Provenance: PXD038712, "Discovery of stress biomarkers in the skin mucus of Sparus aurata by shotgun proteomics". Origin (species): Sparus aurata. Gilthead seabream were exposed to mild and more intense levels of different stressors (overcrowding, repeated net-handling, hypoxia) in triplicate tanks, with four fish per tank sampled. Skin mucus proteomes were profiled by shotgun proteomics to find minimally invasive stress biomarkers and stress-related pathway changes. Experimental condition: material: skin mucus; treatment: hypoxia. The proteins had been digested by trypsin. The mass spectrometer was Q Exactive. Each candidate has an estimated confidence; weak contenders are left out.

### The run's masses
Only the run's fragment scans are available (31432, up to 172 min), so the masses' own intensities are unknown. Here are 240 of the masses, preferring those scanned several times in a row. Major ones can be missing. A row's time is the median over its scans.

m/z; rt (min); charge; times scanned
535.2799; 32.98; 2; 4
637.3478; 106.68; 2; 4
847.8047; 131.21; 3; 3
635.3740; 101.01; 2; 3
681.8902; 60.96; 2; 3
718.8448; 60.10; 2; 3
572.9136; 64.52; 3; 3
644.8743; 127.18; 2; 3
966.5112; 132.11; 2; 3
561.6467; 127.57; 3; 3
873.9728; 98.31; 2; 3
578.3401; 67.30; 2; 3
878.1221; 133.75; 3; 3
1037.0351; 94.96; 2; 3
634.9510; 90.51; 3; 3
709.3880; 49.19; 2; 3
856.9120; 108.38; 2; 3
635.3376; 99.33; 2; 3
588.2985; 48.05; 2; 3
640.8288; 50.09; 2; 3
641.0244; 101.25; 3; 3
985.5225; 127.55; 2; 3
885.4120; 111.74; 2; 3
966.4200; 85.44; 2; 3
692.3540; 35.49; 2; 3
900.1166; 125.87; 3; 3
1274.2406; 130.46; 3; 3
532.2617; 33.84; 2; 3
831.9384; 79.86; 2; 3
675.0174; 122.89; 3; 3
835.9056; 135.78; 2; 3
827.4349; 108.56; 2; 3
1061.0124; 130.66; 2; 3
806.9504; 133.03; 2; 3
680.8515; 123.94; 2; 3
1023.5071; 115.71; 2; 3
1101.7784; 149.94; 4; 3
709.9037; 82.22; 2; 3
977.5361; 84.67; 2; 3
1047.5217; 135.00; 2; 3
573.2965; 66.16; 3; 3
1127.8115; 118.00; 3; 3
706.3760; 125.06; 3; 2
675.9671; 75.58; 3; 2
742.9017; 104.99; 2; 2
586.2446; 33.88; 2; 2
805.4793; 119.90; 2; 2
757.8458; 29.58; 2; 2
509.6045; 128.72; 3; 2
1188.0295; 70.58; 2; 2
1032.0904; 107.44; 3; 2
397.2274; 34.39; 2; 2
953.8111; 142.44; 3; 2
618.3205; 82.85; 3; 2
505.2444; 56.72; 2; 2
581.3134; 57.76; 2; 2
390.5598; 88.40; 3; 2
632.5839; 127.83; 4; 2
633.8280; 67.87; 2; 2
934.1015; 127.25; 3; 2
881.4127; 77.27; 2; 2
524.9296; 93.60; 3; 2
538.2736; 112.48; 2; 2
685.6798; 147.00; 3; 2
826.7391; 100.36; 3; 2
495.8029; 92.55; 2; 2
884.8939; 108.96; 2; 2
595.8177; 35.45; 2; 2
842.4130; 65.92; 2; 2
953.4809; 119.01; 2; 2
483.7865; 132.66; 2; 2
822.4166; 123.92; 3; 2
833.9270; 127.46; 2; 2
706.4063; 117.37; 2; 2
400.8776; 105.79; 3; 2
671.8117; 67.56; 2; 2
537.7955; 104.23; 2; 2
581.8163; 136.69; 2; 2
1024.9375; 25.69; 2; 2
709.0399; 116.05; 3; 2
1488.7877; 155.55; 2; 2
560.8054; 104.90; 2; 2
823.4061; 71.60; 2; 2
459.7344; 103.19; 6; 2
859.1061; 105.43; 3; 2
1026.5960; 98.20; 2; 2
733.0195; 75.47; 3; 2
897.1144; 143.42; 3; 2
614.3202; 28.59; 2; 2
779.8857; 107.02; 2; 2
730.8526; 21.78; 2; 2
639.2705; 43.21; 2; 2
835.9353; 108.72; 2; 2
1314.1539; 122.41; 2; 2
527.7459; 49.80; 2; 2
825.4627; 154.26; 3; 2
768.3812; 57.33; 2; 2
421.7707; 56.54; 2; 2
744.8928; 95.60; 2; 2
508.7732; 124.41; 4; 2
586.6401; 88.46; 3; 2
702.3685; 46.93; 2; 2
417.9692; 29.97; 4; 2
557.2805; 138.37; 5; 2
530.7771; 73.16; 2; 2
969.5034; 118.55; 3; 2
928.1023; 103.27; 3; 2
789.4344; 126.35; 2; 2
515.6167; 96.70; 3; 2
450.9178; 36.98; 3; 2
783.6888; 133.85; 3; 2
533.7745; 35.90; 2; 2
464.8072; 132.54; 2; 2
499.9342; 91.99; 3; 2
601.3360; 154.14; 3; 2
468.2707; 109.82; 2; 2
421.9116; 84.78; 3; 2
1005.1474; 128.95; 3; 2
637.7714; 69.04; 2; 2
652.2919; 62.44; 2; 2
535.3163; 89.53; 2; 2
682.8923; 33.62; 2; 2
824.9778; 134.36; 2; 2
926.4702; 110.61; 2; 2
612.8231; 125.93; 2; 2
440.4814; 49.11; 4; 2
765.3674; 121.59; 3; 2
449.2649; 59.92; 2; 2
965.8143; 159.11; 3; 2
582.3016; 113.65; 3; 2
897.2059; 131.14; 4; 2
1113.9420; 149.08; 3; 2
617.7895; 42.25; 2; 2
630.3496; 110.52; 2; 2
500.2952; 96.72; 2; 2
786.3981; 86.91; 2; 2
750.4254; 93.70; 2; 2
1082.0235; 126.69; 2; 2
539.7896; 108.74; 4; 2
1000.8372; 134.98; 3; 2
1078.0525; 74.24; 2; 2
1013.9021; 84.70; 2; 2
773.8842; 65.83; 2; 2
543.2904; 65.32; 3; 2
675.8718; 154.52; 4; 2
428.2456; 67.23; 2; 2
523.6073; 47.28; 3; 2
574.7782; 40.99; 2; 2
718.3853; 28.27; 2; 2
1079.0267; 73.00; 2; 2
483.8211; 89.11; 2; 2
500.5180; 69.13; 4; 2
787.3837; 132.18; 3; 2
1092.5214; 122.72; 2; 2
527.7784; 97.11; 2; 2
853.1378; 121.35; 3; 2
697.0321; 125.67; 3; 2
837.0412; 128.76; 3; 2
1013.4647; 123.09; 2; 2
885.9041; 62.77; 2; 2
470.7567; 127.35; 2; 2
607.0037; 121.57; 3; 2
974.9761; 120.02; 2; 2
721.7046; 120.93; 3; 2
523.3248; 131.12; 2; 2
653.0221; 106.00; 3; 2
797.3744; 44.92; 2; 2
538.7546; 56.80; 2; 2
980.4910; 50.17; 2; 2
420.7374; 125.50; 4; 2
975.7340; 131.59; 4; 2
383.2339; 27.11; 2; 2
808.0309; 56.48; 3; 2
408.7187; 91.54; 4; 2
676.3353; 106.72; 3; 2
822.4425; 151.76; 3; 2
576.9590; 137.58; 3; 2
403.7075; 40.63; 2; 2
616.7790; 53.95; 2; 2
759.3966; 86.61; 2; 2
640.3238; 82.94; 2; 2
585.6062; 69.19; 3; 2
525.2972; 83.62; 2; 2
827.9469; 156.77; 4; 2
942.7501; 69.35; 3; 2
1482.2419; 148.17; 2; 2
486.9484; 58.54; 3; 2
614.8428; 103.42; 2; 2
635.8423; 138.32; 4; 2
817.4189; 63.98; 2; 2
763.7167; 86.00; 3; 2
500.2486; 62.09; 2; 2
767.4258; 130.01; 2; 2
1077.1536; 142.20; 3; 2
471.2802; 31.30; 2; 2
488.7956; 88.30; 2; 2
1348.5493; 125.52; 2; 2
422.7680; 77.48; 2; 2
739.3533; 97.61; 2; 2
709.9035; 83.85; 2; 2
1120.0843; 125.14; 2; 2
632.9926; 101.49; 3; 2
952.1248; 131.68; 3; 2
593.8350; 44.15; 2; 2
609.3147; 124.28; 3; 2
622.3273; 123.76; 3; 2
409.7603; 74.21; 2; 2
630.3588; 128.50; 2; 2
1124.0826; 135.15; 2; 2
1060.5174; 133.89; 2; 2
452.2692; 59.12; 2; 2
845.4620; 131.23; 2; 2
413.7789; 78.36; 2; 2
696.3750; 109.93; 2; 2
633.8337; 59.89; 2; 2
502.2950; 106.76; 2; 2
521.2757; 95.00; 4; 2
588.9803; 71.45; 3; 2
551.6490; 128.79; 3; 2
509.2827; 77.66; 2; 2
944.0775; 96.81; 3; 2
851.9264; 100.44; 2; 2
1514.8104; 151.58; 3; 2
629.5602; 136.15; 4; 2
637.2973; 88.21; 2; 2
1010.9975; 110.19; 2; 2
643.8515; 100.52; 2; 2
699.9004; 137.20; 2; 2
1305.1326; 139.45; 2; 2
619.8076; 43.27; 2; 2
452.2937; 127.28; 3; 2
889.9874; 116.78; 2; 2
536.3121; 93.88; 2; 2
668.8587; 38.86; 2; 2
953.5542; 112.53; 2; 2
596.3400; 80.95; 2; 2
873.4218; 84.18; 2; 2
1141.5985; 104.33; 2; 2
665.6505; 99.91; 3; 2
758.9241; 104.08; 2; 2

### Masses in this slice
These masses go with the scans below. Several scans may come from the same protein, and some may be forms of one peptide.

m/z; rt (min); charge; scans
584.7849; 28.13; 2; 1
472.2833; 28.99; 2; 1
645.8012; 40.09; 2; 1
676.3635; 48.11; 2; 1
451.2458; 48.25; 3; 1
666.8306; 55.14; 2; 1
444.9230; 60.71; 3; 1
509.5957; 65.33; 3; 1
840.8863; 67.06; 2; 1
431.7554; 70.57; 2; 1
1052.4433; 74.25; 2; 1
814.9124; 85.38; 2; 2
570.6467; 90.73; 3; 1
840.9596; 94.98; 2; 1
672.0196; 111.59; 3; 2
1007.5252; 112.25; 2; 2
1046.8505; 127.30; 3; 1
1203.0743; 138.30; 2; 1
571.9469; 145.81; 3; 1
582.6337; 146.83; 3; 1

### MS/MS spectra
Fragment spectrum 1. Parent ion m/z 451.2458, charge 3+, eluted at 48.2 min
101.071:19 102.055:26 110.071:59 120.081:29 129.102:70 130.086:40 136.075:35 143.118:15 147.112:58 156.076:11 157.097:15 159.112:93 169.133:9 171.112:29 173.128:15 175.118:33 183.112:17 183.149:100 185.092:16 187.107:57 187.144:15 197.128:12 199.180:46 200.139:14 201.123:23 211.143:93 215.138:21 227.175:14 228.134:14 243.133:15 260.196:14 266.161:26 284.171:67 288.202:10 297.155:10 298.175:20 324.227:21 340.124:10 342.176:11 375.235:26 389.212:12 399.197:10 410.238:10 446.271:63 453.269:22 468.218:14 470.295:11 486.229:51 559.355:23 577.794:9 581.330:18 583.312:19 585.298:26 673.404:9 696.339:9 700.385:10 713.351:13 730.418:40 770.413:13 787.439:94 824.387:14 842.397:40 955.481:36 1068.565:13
Putative peptide: VSPLIEQVSDHK
Certainty: very strong
Other candidates: none found
From: Protein disulfide-isomerase A5 (PDIA5, A0A671XHK1)
Ion assignments:
147.112  y1 +K
284.171  y2 +H
399.197  y3 +D
486.229  y4 +S
585.298  y5 +V
713.351  y6 +Q
842.397  y7 +E
955.481  y8 +I
583.312  y10^2+ +PL
389.212  y10^3+
187.107  b2 +VS
129.102  y1-H2O
130.086  y1-NH3
266.161  y2-H2O
468.218  y4-H2O
824.387  y7-H2O
159.112  a2
298.175  int(SPL)
324.227  int(PLI)
340.124  int(SDH)
453.269  int(PLIE)
581.330  int(PLIEQ)
101.071  imm. Q
102.055  imm. E
110.071  imm. H

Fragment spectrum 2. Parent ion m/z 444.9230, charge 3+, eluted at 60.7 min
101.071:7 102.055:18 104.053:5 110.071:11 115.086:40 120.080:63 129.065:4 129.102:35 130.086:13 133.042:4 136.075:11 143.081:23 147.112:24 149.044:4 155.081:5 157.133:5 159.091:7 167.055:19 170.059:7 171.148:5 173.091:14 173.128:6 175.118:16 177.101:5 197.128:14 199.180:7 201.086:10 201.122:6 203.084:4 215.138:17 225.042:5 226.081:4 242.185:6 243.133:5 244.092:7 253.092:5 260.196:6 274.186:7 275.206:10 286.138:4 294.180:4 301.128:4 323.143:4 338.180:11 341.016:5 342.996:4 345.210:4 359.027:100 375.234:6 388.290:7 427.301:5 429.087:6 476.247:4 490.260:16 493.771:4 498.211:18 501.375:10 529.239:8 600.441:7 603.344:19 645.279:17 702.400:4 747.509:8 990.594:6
Putative peptide: AAAENEFVLLKK
Certainty: very strong
Other candidates: none found
From: Keratin 4 (LOC115583917, A0A671XAX9) (or a close relative)
Ion assignments:
147.112  y1 +K
275.206  y2 +K
388.290  y3 +L
501.375  y4 +L
600.441  y5 +V
747.509  y6 +F
990.594  y8 +NE
143.081  b2 +AA
129.102  y1-H2O
130.086  y1-NH3
115.086  a2
102.055  imm. E
120.080  imm. F

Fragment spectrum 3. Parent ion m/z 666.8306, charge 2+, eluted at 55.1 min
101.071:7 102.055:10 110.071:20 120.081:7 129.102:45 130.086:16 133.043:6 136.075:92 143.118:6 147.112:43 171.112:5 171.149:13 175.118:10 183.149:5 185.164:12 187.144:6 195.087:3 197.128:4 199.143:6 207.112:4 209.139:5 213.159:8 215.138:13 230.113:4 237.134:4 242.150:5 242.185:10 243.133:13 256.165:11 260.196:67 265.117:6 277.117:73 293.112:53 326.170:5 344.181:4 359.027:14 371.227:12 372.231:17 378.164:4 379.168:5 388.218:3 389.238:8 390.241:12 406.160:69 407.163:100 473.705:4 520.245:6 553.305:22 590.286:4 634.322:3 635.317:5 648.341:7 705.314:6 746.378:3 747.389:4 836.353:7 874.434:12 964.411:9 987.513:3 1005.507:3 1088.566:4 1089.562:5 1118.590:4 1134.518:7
Putative peptide: VVGIQMDTEGAGR
Certainty: strong
Other candidates: none found
From: DNA replication licensing factor MCM5 (MCM5, A0A671YLI5)
Ion assignments:
175.118  y1 +R
590.286  y6
705.314  y7 +D
836.353  y8 +M
964.411  y9 +Q
1134.518  y11 +GI
199.143  b2 +VV
256.165  b3 +G
473.705  y9-H2O^2+
171.149  a2
101.071  imm. Q
102.055  imm. E

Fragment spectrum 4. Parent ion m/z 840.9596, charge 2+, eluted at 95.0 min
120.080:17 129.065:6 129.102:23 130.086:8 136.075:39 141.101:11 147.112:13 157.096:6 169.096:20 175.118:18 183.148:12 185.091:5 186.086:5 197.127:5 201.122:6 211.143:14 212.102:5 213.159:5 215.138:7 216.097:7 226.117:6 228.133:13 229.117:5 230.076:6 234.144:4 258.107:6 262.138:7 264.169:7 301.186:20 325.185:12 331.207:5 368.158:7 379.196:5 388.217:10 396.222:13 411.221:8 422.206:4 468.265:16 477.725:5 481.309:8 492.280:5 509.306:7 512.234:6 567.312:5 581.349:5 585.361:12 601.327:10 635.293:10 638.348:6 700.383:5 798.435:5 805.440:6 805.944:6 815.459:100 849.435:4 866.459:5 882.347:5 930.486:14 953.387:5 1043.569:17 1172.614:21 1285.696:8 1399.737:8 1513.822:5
Putative peptide: APLNLEIDPHIHGVR
Certainty: very strong
Other candidates: none found
From: Keratin 4 (LOC115583917, A0A671XAX9) (or a close relative)
Ion assignments:
175.118  y1 +R
331.207  y3 +GV
468.265  y4 +H
581.349  y5 +I
815.459  y7 +PH
930.486  y8 +D
1043.569  y9 +I
1172.614  y10 +E
1285.696  y11 +L
1399.737  y12 +N
805.440  y14^2+ +PL
169.096  b2 +AP
396.222  b4 +LN
509.306  b5 +L
638.348  b6 +E
866.459  b8 +ID
798.435  y7-NH3
264.169  b3-H2O
379.196  b4-NH3
492.280  b5-NH3
849.435  b8-NH3
141.101  a2
481.309  a5
129.102  int(GV-CO)
157.096  int(GV)
183.148  int(PL-CO)
201.122  int(ID-CO)
211.143  int(PL)
228.133  int(LN)
229.117  int(ID)
325.185  int(PLN)
567.312  int(PLNLE)
805.944  y14^2+ isotope

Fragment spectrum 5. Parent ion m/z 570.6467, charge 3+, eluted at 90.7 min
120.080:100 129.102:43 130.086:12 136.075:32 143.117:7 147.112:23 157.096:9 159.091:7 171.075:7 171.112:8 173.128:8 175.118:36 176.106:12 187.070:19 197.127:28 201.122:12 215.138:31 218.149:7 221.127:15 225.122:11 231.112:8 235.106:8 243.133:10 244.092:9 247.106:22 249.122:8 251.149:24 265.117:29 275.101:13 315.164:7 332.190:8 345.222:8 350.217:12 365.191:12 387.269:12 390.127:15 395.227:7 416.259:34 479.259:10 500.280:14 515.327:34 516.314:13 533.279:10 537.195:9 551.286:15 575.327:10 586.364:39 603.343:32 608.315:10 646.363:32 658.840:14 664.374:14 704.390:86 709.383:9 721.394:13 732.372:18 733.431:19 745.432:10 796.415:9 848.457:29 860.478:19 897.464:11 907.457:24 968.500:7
Putative peptide: LHVSNLGEGVTSEVLR
Certainty: very strong
Other candidates: none found
From: RNA-binding protein 14 (LOC115590315, A0A671VF54)
Ion assignments:
175.118  y1 +R
387.269  y3 +VL
516.314  y4 +E
603.343  y5 +S
704.390  y6 +T
860.478  y8 +GV
251.149  b2 +LH
350.217  b3 +V
551.286  b5 +SN
664.374  b6 +L
721.394  b7 +G
907.457  b9 +EG
533.279  b5-H2O
646.363  b6-H2O
244.092  int(GEG)
315.164  int(SNL)

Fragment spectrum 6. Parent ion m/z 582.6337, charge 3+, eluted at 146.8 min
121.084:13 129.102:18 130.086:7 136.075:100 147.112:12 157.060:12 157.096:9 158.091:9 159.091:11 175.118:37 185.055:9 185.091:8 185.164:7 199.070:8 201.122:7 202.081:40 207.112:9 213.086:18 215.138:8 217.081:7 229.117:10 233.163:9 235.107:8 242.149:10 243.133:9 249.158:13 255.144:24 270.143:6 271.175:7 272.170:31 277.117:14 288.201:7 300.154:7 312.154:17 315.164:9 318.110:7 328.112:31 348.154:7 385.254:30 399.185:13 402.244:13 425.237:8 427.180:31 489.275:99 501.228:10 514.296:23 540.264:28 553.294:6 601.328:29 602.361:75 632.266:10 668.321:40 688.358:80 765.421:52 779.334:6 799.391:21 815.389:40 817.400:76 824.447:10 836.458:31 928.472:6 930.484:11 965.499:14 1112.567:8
Putative peptide: DPDVLQFLESSELPR via the M+1 peak
Certainty: very strong
Other candidates: none found
From: Sorting nexin-2 (SNX2, A0A671UT52)
Ion assignments:
175.118  y1 +R
272.170  y2 +P
385.254  y3 +L
514.296  y4 +E
601.328  y5 +S
688.358  y6 +S
817.400  y7 +E
930.484  y8 +L
213.086  b2 +DP
328.112  b3 +D
427.180  b4 +V
540.264  b5 +L
668.321  b6 +Q
815.389  b7 +F
928.472  b8 +L
158.091  y1-NH3
255.144  y2-NH3
799.391  y7-H2O
185.091  a2
399.185  a4
199.070  int(ES-H2O)
215.138  int(LE-CO)
217.081  int(ES)
242.149  int(LQ)
243.133  int(LE)
312.154  int(PDV)
425.237  int(PDVL)
553.294  int(PDVLQ)

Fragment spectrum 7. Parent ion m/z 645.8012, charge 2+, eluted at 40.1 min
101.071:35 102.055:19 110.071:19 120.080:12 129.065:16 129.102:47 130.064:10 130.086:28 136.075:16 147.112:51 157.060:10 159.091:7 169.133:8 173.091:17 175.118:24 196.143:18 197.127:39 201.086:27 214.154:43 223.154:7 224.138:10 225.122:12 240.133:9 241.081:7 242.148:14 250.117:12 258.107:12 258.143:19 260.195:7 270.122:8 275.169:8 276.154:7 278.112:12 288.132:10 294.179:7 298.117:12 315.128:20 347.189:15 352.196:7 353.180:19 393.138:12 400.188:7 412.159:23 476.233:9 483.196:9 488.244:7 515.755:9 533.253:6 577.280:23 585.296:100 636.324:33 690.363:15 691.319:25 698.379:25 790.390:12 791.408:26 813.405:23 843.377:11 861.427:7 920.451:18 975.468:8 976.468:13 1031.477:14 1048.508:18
Putative peptide: EWNAVSAEEQK
Certainty: very strong
Other candidates: none found
From: Zgc:85932 (zgc:85932, A0A671WES0)
Ion assignments:
147.112  y1 +K
275.169  y2 +Q
533.253  y4 +EE
691.319  y6 +SA
790.390  y7 +V
861.427  y8 +A
975.468  y9 +N
129.102  y1-H2O
130.086  y1-NH3
258.143  y2-NH3
298.117  b2-H2O
412.159  b3-H2O
483.196  b4-H2O
102.055  a1
288.132  a2
101.071  imm. Q
159.091  imm. W

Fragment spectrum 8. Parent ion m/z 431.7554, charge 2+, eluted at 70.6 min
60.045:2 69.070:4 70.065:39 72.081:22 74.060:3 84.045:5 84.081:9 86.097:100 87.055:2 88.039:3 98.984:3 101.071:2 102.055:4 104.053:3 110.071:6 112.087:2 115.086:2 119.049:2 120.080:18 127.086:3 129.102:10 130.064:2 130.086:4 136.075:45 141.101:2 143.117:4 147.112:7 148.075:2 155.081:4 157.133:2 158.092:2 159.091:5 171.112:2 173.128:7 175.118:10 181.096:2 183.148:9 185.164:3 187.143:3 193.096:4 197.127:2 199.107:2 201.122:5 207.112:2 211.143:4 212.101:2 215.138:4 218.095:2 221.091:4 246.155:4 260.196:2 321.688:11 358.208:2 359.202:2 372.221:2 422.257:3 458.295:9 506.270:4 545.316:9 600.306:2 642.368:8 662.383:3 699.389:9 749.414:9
Putative peptide: ISGFPTLK
Certainty: very strong
Other candidates: none found
From: Protein disulfide-isomerase A5 (PDIA5, A0A671XHK1)
Ion assignments:
147.112  y1 +K
260.196  y2 +L
458.295  y4 +PT
662.383  y6 +GF
749.414  y7 +S
201.122  b2 +IS
129.102  y1-H2O
130.086  y1-NH3
173.128  a2
171.112  int(PT-CO)
181.096  int(PT-H2O)
187.143  int(TL-CO)
197.127  int(TL-H2O)
199.107  int(PT)
215.138  int(TL)
60.045  imm. S
70.065  imm. P
74.060  imm. T
84.081  imm. K-NH3
86.097  imm. L/I
120.080  imm. F

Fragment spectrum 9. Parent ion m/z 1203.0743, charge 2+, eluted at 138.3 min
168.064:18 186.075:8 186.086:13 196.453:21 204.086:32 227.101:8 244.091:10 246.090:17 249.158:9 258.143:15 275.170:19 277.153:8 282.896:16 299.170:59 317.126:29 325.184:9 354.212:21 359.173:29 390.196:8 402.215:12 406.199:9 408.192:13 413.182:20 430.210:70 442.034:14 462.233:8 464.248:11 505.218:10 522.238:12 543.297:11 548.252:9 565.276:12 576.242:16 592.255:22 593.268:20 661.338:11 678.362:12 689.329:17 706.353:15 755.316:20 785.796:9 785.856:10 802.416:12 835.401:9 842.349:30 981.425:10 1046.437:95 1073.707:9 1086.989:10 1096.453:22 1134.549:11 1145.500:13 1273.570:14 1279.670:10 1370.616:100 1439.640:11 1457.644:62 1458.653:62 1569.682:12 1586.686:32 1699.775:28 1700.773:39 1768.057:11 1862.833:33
Putative peptide: IANMLYLESPAGVGFSYSDDQK
Certainty: very strong
Other candidates: none found
From: Carboxypeptidase (ctsa, A0A671V4V1)
Ion assignments:
275.170  y2 +QK
390.196  y3 +D
505.218  y4 +D
592.255  y5 +S
755.316  y6 +Y
842.349  y7 +S
1046.437  y9 +GF
1145.500  y10 +V
1273.570  y12 +AG
1370.616  y13 +P
1457.644  y14 +S
1586.686  y15 +E
1699.775  y16 +L
1862.833  y17 +Y
299.170  b3 +IAN
430.210  b4 +M
543.297  b5 +L
706.353  b6 +Y
258.143  y2-NH3
1439.640  y14-H2O
413.182  b4-NH3
689.329  b6-NH3
802.416  b7-NH3
402.215  a4
678.362  a6
186.086  int(AN)
244.091  int(DQ)
246.090  int(NM)
249.158  int(LY-CO)
277.153  int(LY)
317.126  int(ANM)
325.184  int(PAGV)
359.173  int(NML)
408.192  int(MLY)
522.238  int(NMLY)
1458.653  y14 isotope
1700.773  y16 isotope

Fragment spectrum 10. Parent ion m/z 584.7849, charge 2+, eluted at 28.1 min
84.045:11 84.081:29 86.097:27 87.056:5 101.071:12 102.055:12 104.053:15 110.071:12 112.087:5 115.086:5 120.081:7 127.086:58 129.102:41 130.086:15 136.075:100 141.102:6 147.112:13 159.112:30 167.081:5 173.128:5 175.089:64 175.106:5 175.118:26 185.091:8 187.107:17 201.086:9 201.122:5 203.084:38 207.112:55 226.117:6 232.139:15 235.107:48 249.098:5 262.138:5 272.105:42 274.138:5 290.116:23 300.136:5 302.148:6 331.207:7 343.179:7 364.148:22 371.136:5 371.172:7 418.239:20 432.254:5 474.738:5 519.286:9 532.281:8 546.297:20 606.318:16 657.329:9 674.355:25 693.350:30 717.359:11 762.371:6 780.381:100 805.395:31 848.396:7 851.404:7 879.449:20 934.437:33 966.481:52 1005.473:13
Putative peptide: AMSVSSSSSGIR
Certainty: very strong
Other candidates: none found
From: Keratin 4 (LOC115583917, A0A671XAX9) (or a close relative)
Ion assignments:
175.118  y1 +R
432.254  y4 +SGI
519.286  y5 +S
606.318  y6 +S
693.350  y7 +S
780.381  y8 +S
879.449  y9 +V
966.481  y10 +S
203.084  b2 +AM
290.116  b3 +S
762.371  y8-H2O
474.738  y10-H2O^2+
272.105  b3-H2O
371.172  b4-H2O
175.089  a2
274.138  int(SVS)
86.097  imm. L/I
104.053  imm. M
112.087  imm. R-NH3
Probably mixed in: YAEMQQSVGR (2+, m/z 584.77): y2 232.139, b2 235.107, y3 331.207, b3 364.148, y4 418.239, y5 546.297, y6 674.355, y7 805.395, y8 934.437, y9 1005.473

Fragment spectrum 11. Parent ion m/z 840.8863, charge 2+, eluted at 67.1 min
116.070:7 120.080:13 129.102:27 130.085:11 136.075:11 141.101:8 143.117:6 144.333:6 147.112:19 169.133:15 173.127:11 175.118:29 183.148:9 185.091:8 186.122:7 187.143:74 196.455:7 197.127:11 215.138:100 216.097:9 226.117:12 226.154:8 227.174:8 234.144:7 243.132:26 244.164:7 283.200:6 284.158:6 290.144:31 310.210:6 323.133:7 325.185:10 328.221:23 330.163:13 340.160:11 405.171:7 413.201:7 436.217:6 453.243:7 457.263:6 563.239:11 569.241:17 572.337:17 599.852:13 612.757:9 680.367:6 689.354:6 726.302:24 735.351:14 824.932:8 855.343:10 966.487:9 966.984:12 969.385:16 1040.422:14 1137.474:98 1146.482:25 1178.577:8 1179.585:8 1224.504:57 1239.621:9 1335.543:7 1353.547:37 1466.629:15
Putative peptide: TLLESPANEYSADDR
Certainty: very strong
Other candidates: none found
From: Zgc:158403 (zgc:158403, A0A671XXT1)
Ion assignments:
175.118  y1 +R
290.144  y2 +D
405.171  y3 +D
563.239  y5 +SA
726.302  y6 +Y
855.343  y7 +E
969.385  y8 +N
1040.422  y9 +A
1137.474  y10 +P
569.241  y10^2+
1224.504  y11 +S
612.757  y11^2+
1353.547  y12 +E
1466.629  y13 +L
215.138  b2 +TL
328.221  b3 +L
457.263  b4 +E
1335.543  y12-H2O
197.127  b2-H2O
310.210  b3-H2O
187.143  a2
185.091  int(SP)
227.174  int(LL)
243.132  int(LE)
330.163  int(LES)
136.075  imm. Y

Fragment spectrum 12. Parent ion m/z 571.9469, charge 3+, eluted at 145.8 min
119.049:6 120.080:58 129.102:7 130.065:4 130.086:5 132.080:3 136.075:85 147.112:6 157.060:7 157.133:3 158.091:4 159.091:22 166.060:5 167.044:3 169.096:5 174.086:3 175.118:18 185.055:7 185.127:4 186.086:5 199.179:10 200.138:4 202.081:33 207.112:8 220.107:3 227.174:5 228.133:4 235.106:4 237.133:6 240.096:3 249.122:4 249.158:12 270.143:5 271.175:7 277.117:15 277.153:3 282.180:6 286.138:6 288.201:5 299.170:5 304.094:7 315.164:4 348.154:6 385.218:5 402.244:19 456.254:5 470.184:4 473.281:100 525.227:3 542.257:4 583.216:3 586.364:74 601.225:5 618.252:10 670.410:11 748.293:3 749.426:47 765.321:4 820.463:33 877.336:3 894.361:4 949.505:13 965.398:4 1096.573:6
Putative peptide: SNIDGMFEAYIANLR
Certainty: very strong
Other candidates: none found
From: Keratin 4 (LOC115583917, A0A671XAX9) (or a close relative)
Ion assignments:
175.118  y1 +R
288.201  y2 +L
402.244  y3 +N
473.281  y4 +A
586.364  y5 +I
749.426  y6 +Y
820.463  y7 +A
949.505  y8 +E
1096.573  y9 +F
202.081  b2 +SN
315.164  b3 +I
618.252  b6 +DGM
765.321  b7 +F
894.361  b8 +E
965.398  b9 +A
158.091  y1-NH3
271.175  y2-NH3
385.218  y3-NH3
456.254  y4-NH3
185.055  b2-NH3
470.184  b5-NH3
601.225  b6-NH3
748.293  b7-NH3
877.336  b8-NH3
174.086  a2
157.133  int(IA-CO)
185.127  int(IA)
186.086  int(AN)
200.138  int(NI-CO)
207.112  int(AY-CO)
228.133  int(NI)
235.106  int(AY)
249.122  int(FE-CO)
249.158  int(YI-CO)
277.117  int(FE)
277.153  int(YI)
286.138  int(IDG)
299.170  int(IAN)
304.094  int(DGM)
348.154  int(FEA)
120.080  imm. F
136.075  imm. Y

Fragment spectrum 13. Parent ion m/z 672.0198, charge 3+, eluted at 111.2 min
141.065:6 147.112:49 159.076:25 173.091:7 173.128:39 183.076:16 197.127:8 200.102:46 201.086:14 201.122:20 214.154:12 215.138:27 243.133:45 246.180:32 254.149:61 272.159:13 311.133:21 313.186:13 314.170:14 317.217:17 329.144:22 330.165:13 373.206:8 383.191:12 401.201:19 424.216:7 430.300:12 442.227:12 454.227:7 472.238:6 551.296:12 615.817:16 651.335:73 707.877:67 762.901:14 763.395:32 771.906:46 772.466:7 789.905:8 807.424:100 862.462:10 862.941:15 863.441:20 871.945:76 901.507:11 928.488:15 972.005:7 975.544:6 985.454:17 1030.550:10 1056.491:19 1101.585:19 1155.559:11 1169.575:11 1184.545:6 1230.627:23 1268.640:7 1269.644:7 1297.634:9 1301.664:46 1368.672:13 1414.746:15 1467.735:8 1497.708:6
Putative peptide: ASLEAQIAEAEERGELAVK
Certainty: very strong
Other candidates: none found
From: Keratin 4 (LOC115583917, A0A671XAX9) (or a close relative)
Ion assignments:
147.112  y1 +K
246.180  y2 +V
317.217  y3 +A
430.300  y4 +L
772.466  y7 +RGE
901.507  y8 +E
1030.550  y9 +E
1101.585  y10 +A
551.296  y10^2+
1230.627  y11 +E
615.817  y11^2+
1301.664  y12 +A
651.335  y12^2+
1414.746  y13 +I
707.877  y13^2+
771.906  y14^2+ +Q
807.424  y15^2+ +A
871.945  y16^2+ +E
928.488  y17^2+ +L
972.005  y18^2+ +S
159.076  b2 +AS
272.159  b3 +L
401.201  b4 +E
472.238  b5 +A
762.901  y14-H2O^2+
763.395  y14-NH3^2+
862.941  y16-H2O^2+
141.065  b2-H2O
254.149  b3-H2O
383.191  b4-H2O
454.227  b5-H2O
373.206  a4
173.091  int(EA-CO)
173.128  int(SL-CO)
183.076  int(EA-H2O)
200.102  int(AQ)
201.086  int(EA)
201.122  int(SL)
215.138  int(LE-CO)
243.133  int(LE)
311.133  int(EAQ-H2O)
313.186  int(AQI)
314.170  int(LEA)
329.144  int(EAQ)
330.165  int(SLE)
442.227  int(LEAQ)
863.441  y16-H2O^2+ isotope

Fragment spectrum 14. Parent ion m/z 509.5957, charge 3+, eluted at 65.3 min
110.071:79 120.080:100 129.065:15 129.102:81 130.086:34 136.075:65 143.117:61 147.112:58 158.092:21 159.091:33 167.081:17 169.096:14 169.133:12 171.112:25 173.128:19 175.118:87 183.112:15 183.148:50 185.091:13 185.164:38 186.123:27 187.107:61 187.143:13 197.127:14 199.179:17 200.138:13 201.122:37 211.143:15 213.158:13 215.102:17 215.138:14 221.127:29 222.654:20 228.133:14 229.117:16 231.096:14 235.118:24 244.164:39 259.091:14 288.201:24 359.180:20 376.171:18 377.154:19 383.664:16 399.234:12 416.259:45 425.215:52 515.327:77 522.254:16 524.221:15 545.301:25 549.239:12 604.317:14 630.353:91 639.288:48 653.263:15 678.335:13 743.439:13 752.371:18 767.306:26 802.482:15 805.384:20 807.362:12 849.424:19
Putative peptide: QQHFENLDVQLR
Certainty: very strong
Other candidates: none found
From: Sorting nexin-2 (SNX2, A0A671UT52)
Ion assignments:
175.118  y1 +R
288.201  y2 +L
416.259  y3 +Q
515.327  y4 +V
630.353  y5 +D
743.439  y6 +L
158.092  y1-NH3
399.234  y3-NH3
376.171  b3-H2O
377.154  b3-NH3
524.221  b4-NH3
653.263  b5-NH3
767.306  b6-NH3
383.664  b6-H2O^2+
110.071  imm. H
120.080  imm. F

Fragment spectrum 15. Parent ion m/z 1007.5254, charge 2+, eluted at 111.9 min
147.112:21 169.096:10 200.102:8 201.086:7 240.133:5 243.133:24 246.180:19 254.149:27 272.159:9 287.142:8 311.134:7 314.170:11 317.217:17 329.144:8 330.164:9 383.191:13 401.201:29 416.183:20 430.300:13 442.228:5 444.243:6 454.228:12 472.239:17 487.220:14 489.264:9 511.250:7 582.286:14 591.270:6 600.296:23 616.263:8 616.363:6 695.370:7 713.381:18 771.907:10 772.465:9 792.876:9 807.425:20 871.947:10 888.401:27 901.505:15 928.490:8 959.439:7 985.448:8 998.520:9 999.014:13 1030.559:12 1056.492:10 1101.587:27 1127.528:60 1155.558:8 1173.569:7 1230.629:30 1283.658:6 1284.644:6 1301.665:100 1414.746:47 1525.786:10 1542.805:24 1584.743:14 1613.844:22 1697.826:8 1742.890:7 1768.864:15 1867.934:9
The same neutral mass as scan 13, in a different charge state. Shared peaks include that scan's y10, y11, y12, y13, y14^2+, y15^2+, y16^2+ and y17^2+.
Putative peptide: ASLEAQIAEAEERGELAVK
Certainty: very strong
Other candidates: none found
From: Keratin 4 (LOC115583917, A0A671XAX9) (or a close relative)
Ion assignments:
147.112  y1 +K
246.180  y2 +V
317.217  y3 +A
430.300  y4 +L
616.363  y6 +GE
772.465  y7 +R
901.505  y8 +E
1101.587  y10 +AE
1230.629  y11 +E
1301.665  y12 +A
1414.746  y13 +I
1542.805  y14 +Q
771.907  y14^2+
1613.844  y15 +A
807.425  y15^2+
1742.890  y16 +E
871.947  y16^2+
928.490  y17^2+ +L
272.159  b3 +ASL
401.201  b4 +E
472.239  b5 +A
600.296  b6 +Q
713.381  b7 +I
1584.743  b15
792.876  b15^2+
1697.826  b16 +L
1768.864  b17 +A
1867.934  b18 +V
1283.658  y12-H2O
1284.644  y12-NH3
1525.786  y14-NH3
254.149  b3-H2O
383.191  b4-H2O
454.228  b5-H2O
582.286  b6-H2O
695.370  b7-H2O
444.243  a5
998.520  precursor-H2O^2+
999.014  precursor-NH3^2+
200.102  int(AQ)
201.086  int(EA)
243.133  int(LE)
311.134  int(EAQ-H2O)
314.170  int(LEA)
329.144  int(EAQ)
330.164  int(SLE)
442.228  int(LEAQ)

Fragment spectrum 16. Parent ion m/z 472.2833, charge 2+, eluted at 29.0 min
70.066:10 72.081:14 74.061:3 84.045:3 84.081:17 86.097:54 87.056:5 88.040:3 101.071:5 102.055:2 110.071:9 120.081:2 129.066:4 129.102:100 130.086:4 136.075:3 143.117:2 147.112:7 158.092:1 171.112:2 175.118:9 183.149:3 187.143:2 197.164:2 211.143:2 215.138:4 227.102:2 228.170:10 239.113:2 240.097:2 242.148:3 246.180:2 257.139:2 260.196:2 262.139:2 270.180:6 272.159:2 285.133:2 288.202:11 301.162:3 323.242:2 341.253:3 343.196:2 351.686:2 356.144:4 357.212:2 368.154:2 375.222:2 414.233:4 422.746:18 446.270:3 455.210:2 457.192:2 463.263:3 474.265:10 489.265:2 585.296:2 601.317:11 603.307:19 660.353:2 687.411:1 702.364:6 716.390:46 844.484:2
Putative peptide: VKLEGELR
Certainty: very strong
Other candidates: none found
From: Keratin 4 (LOC115583917, A0A671XAX9) (or a close relative)
Ion assignments:
175.118  y1 +R
288.202  y2 +L
474.265  y4 +GE
603.307  y5 +E
716.390  y6 +L
844.484  y7 +K
422.746  y7^2+
228.170  b2 +VK
341.253  b3 +L
158.092  y1-NH3
585.296  y5-H2O
414.233  y7-NH3^2+
211.143  b2-NH3
323.242  b3-H2O
72.081  imm. V
84.045  imm. E-H2O
84.081  imm. K-NH3
86.097  imm. L/I
102.055  imm. E

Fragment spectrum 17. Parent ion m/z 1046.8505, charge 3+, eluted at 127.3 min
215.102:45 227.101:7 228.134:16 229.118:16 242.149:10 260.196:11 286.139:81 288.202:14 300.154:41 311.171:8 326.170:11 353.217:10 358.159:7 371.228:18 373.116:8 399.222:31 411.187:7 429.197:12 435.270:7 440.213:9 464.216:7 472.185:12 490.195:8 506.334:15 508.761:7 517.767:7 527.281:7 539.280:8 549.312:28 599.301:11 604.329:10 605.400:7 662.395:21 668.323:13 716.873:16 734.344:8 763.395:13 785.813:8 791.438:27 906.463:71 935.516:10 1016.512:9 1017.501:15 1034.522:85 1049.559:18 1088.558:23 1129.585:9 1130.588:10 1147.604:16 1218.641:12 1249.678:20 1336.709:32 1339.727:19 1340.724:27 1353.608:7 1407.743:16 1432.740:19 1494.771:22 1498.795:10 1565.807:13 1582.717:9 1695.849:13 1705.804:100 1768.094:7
Putative peptide: DVDAAYMN[Deamidated]KVELEARVDALQDEINFLR
Certainty: moderate
Other candidates: DVDAAYMNKVELEARVDALQDEINFLR via the M+1 peak - very weak
Deamidation and a 13C precursor both add about 1 Da.
From: Keratin 4 (LOC115583917, A0A671XAX9) (or a close relative)
Ion assignments for the first candidate:
288.202  y2 +LR
435.270  y3 +F
549.312  y4 +N
662.395  y5 +I
791.438  y6 +E
906.463  y7 +D
1034.522  y8 +Q
517.767  y8^2+
1147.604  y9 +L
1218.641  y10 +A
1432.740  y12 +VD
716.873  y12^2+
215.102  b2 +DV
1016.512  y8-H2O
1017.501  y8-NH3
508.761  y8-H2O^2+
1129.585  y9-H2O
1130.588  y9-NH3
286.139  int(VDA)
300.154  int(DAL)
358.159  int(DEI)
399.222  int(VDAL)

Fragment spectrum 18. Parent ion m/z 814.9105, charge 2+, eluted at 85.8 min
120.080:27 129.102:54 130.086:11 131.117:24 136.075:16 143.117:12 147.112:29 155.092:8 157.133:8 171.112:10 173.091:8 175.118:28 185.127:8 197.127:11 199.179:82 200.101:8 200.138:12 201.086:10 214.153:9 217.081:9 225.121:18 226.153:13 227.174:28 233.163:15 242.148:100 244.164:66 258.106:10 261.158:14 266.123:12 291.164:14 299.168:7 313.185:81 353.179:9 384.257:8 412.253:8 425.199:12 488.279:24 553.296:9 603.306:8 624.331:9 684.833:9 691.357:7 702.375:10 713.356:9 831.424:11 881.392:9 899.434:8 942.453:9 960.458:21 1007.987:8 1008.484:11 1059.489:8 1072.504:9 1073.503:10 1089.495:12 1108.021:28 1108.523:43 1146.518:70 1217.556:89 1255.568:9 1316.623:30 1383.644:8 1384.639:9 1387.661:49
Putative peptide: LQAVAGEEEVDEALR
Certainty: very strong
Other candidates: none found
From: DNA replication licensing factor MCM5 (MCM5, A0A671YLI5)
Ion assignments:
175.118  y1 +R
488.279  y4 +EAL
603.306  y5 +D
702.375  y6 +V
960.458  y8 +EE
1089.495  y9 +E
1146.518  y10 +G
1217.556  y11 +A
1316.623  y12 +V
1387.661  y13 +A
242.148  b2 +LQ
313.185  b3 +A
412.253  b4 +V
942.453  y8-H2O
225.121  b2-NH3
1008.484  b10-H2O
214.153  a2
384.257  a4
143.117  int(AV-CO)
157.133  int(AL-CO)
171.112  int(AV)
173.091  int(EA-CO)
185.127  int(AL)
200.101  int(QA)
201.086  int(EA)
258.106  int(AGE)
299.168  int(QAV)

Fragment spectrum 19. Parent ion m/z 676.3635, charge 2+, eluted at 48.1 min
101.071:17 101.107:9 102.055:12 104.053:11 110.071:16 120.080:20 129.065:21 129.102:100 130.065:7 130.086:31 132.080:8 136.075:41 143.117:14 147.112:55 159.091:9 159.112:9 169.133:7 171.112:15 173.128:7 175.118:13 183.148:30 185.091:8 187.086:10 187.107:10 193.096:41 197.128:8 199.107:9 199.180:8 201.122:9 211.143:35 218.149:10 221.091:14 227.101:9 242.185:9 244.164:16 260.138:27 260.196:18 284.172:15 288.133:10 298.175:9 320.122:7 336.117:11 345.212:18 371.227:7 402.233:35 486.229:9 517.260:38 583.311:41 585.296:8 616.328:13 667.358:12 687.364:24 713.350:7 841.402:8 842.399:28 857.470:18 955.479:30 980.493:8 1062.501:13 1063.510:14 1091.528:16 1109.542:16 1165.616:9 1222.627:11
Same neutral mass as scan 1, at another charge and at about the same time. Recurring here: that scan's y1, y2, y4, y5, y6, y7, y8 and y10^2+.
Putative peptide: VSPLIEQVSDHK
Certainty: very strong
Other candidates: none found
From: Protein disulfide-isomerase A5 (PDIA5, A0A671XHK1)
Ion assignments:
147.112  y1 +K
284.172  y2 +H
486.229  y4 +SD
585.296  y5 +V
713.350  y6 +Q
842.399  y7 +E
955.479  y8 +I
1165.616  y10 +PL
583.311  y10^2+
187.107  b2 +VS
129.102  y1-H2O
130.086  y1-NH3
159.112  a2
667.358  precursor-H2O^2+
298.175  int(SPL)
101.071  imm. Q
101.107  imm. K
102.055  imm. E
110.071  imm. H
Probably mixed in: GYDSAGIAVDGPTK (2+, m/z 675.83): b2 221.091, b3 336.117, y3 345.212, y4 402.233, y5 517.260, y6 616.328, y7 687.364, y9 857.470

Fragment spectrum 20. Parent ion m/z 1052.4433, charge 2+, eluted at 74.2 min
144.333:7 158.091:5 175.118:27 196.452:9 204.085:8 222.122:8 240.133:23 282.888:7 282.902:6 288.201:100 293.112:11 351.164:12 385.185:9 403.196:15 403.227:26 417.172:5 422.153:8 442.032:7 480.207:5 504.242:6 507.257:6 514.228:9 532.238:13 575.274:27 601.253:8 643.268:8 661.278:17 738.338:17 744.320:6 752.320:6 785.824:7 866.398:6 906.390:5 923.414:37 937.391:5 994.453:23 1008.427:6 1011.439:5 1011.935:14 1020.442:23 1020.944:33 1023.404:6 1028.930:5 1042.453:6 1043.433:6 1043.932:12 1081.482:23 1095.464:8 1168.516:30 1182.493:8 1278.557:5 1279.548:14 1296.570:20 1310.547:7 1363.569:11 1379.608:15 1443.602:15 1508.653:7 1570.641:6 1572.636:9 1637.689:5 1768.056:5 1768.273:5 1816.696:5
Putative peptide: [Gln->pyro-Glu]-QKYEEM[Oxidation]QSSAGQYGDDLR
Certainty: strong
Other candidates: none found
From: Keratin 4 (LOC115583917, A0A671XAX9) (or a close relative)
Ion assignments:
175.118  y1 +R
288.201  y2 +L
403.227  y3 +D
575.274  y5 +GD
738.338  y6 +Y
866.398  y7 +Q
923.414  y8 +G
994.453  y9 +A
1081.482  y10 +S
1168.516  y11 +S
1296.570  y12 +Q
1443.602  y13 +M[Oxidation]
1572.636  y14 +E
240.133  b2 +[Gln->pyro-Glu]-QK
403.196  b3 +Y
532.238  b4 +E
661.278  b5 +E
1023.404  b8 +M[Oxidation]QS
1816.696  b16
158.091  y1-NH3
906.390  y8-NH3
1278.557  y12-H2O
1279.548  y12-NH3
1379.608  y13-CH4SO
1508.653  y14-CH4SO
1637.689  y15-CH4SO
222.122  b2-H2O
385.185  b3-H2O
514.228  b4-H2O
643.268  b5-H2O
744.320  b6-CH4SO
504.242  a4
1020.442  precursor-CH4SO^2+
1043.433  precursor-H2O^2+
1043.932  precursor-NH3^2+
293.112  int(YE)
422.153  int(YEE)
1020.944  precursor-CH4SO^2+ isotope

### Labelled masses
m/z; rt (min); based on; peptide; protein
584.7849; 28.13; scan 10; AMSVSSSSSGIR; Keratin 4 (A0A671XAX9) (or a close relative)
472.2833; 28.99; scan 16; VKLEGELR; Keratin 4 (A0A671XAX9) (or a close relative)
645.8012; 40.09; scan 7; EWNAVSAEEQK; Zgc:85932 (A0A671WES0)
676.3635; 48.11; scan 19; VSPLIEQVSDHK; PDIA5
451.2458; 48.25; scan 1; VSPLIEQVSDHK; PDIA5
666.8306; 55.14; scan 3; VVGIQMDTEGAGR; MCM5
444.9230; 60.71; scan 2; AAAENEFVLLKK; Keratin 4 (A0A671XAX9) (or a close relative)
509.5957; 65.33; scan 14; QQHFENLDVQLR; SNX2
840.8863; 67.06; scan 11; TLLESPANEYSADDR; Zgc:158403 (A0A671XXT1)
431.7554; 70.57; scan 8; ISGFPTLK; PDIA5
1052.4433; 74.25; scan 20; [Gln->pyro-Glu]-QKYEEM[Oxidation]QSSAGQYGDDLR; Keratin 4 (A0A671XAX9) (or a close relative)
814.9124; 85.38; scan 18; LQAVAGEEEVDEALR; MCM5
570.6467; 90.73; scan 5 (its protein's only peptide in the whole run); LHVSNLGEGVTSEVLR; RNA-binding protein 14 (A0A671VF54) (rests on one peptide)
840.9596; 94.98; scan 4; APLNLEIDPHIHGVR; Keratin 4 (A0A671XAX9) (or a close relative)
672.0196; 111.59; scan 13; ASLEAQIAEAEERGELAVK; Keratin 4 (A0A671XAX9) (or a close relative)
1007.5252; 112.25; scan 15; ASLEAQIAEAEERGELAVK; Keratin 4 (A0A671XAX9) (or a close relative)
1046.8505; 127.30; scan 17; DVDAAYMN[Deamidated]KVELEARVDALQDEINFLR (uncertain); Keratin 4 (A0A671XAX9) (or a close relative)
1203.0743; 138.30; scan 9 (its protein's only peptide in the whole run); IANMLYLESPAGVGFSYSDDQK; ctsa (rests on one peptide)
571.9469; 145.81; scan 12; SNIDGMFEAYIANLR; Keratin 4 (A0A671XAX9) (or a close relative)
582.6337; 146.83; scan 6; DPDVLQFLESSELPR via the M+1 peak; SNX2

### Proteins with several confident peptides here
- Scans 1, 8 and 19: 2 peptides of Protein disulfide-isomerase A5 (PDIA5, A0A671XHK1). These scans cover residues 59-70 and 382-389 of its 553 residues.
- Scans 2, 4, 10, 12, 13, 15, 16, 17 and 20: 8 peptides of Keratin 4 (LOC115583917, A0A671XAX9). These scans cover residues 8-19, 95-109, 155-169, 180-187, 208-246, 305-322 and 350-368 of its 484 residues.
- Scans 3 and 18: 2 peptides of DNA replication licensing factor MCM5 (MCM5, A0A671YLI5). These scans cover residues 299-311 and 631-645 of its 737 residues.
- Scans 6 and 14: 2 peptides of Sorting nexin-2 (SNX2, A0A671UT52). These scans cover residues 245-259 and 300-311 of its 513 residues.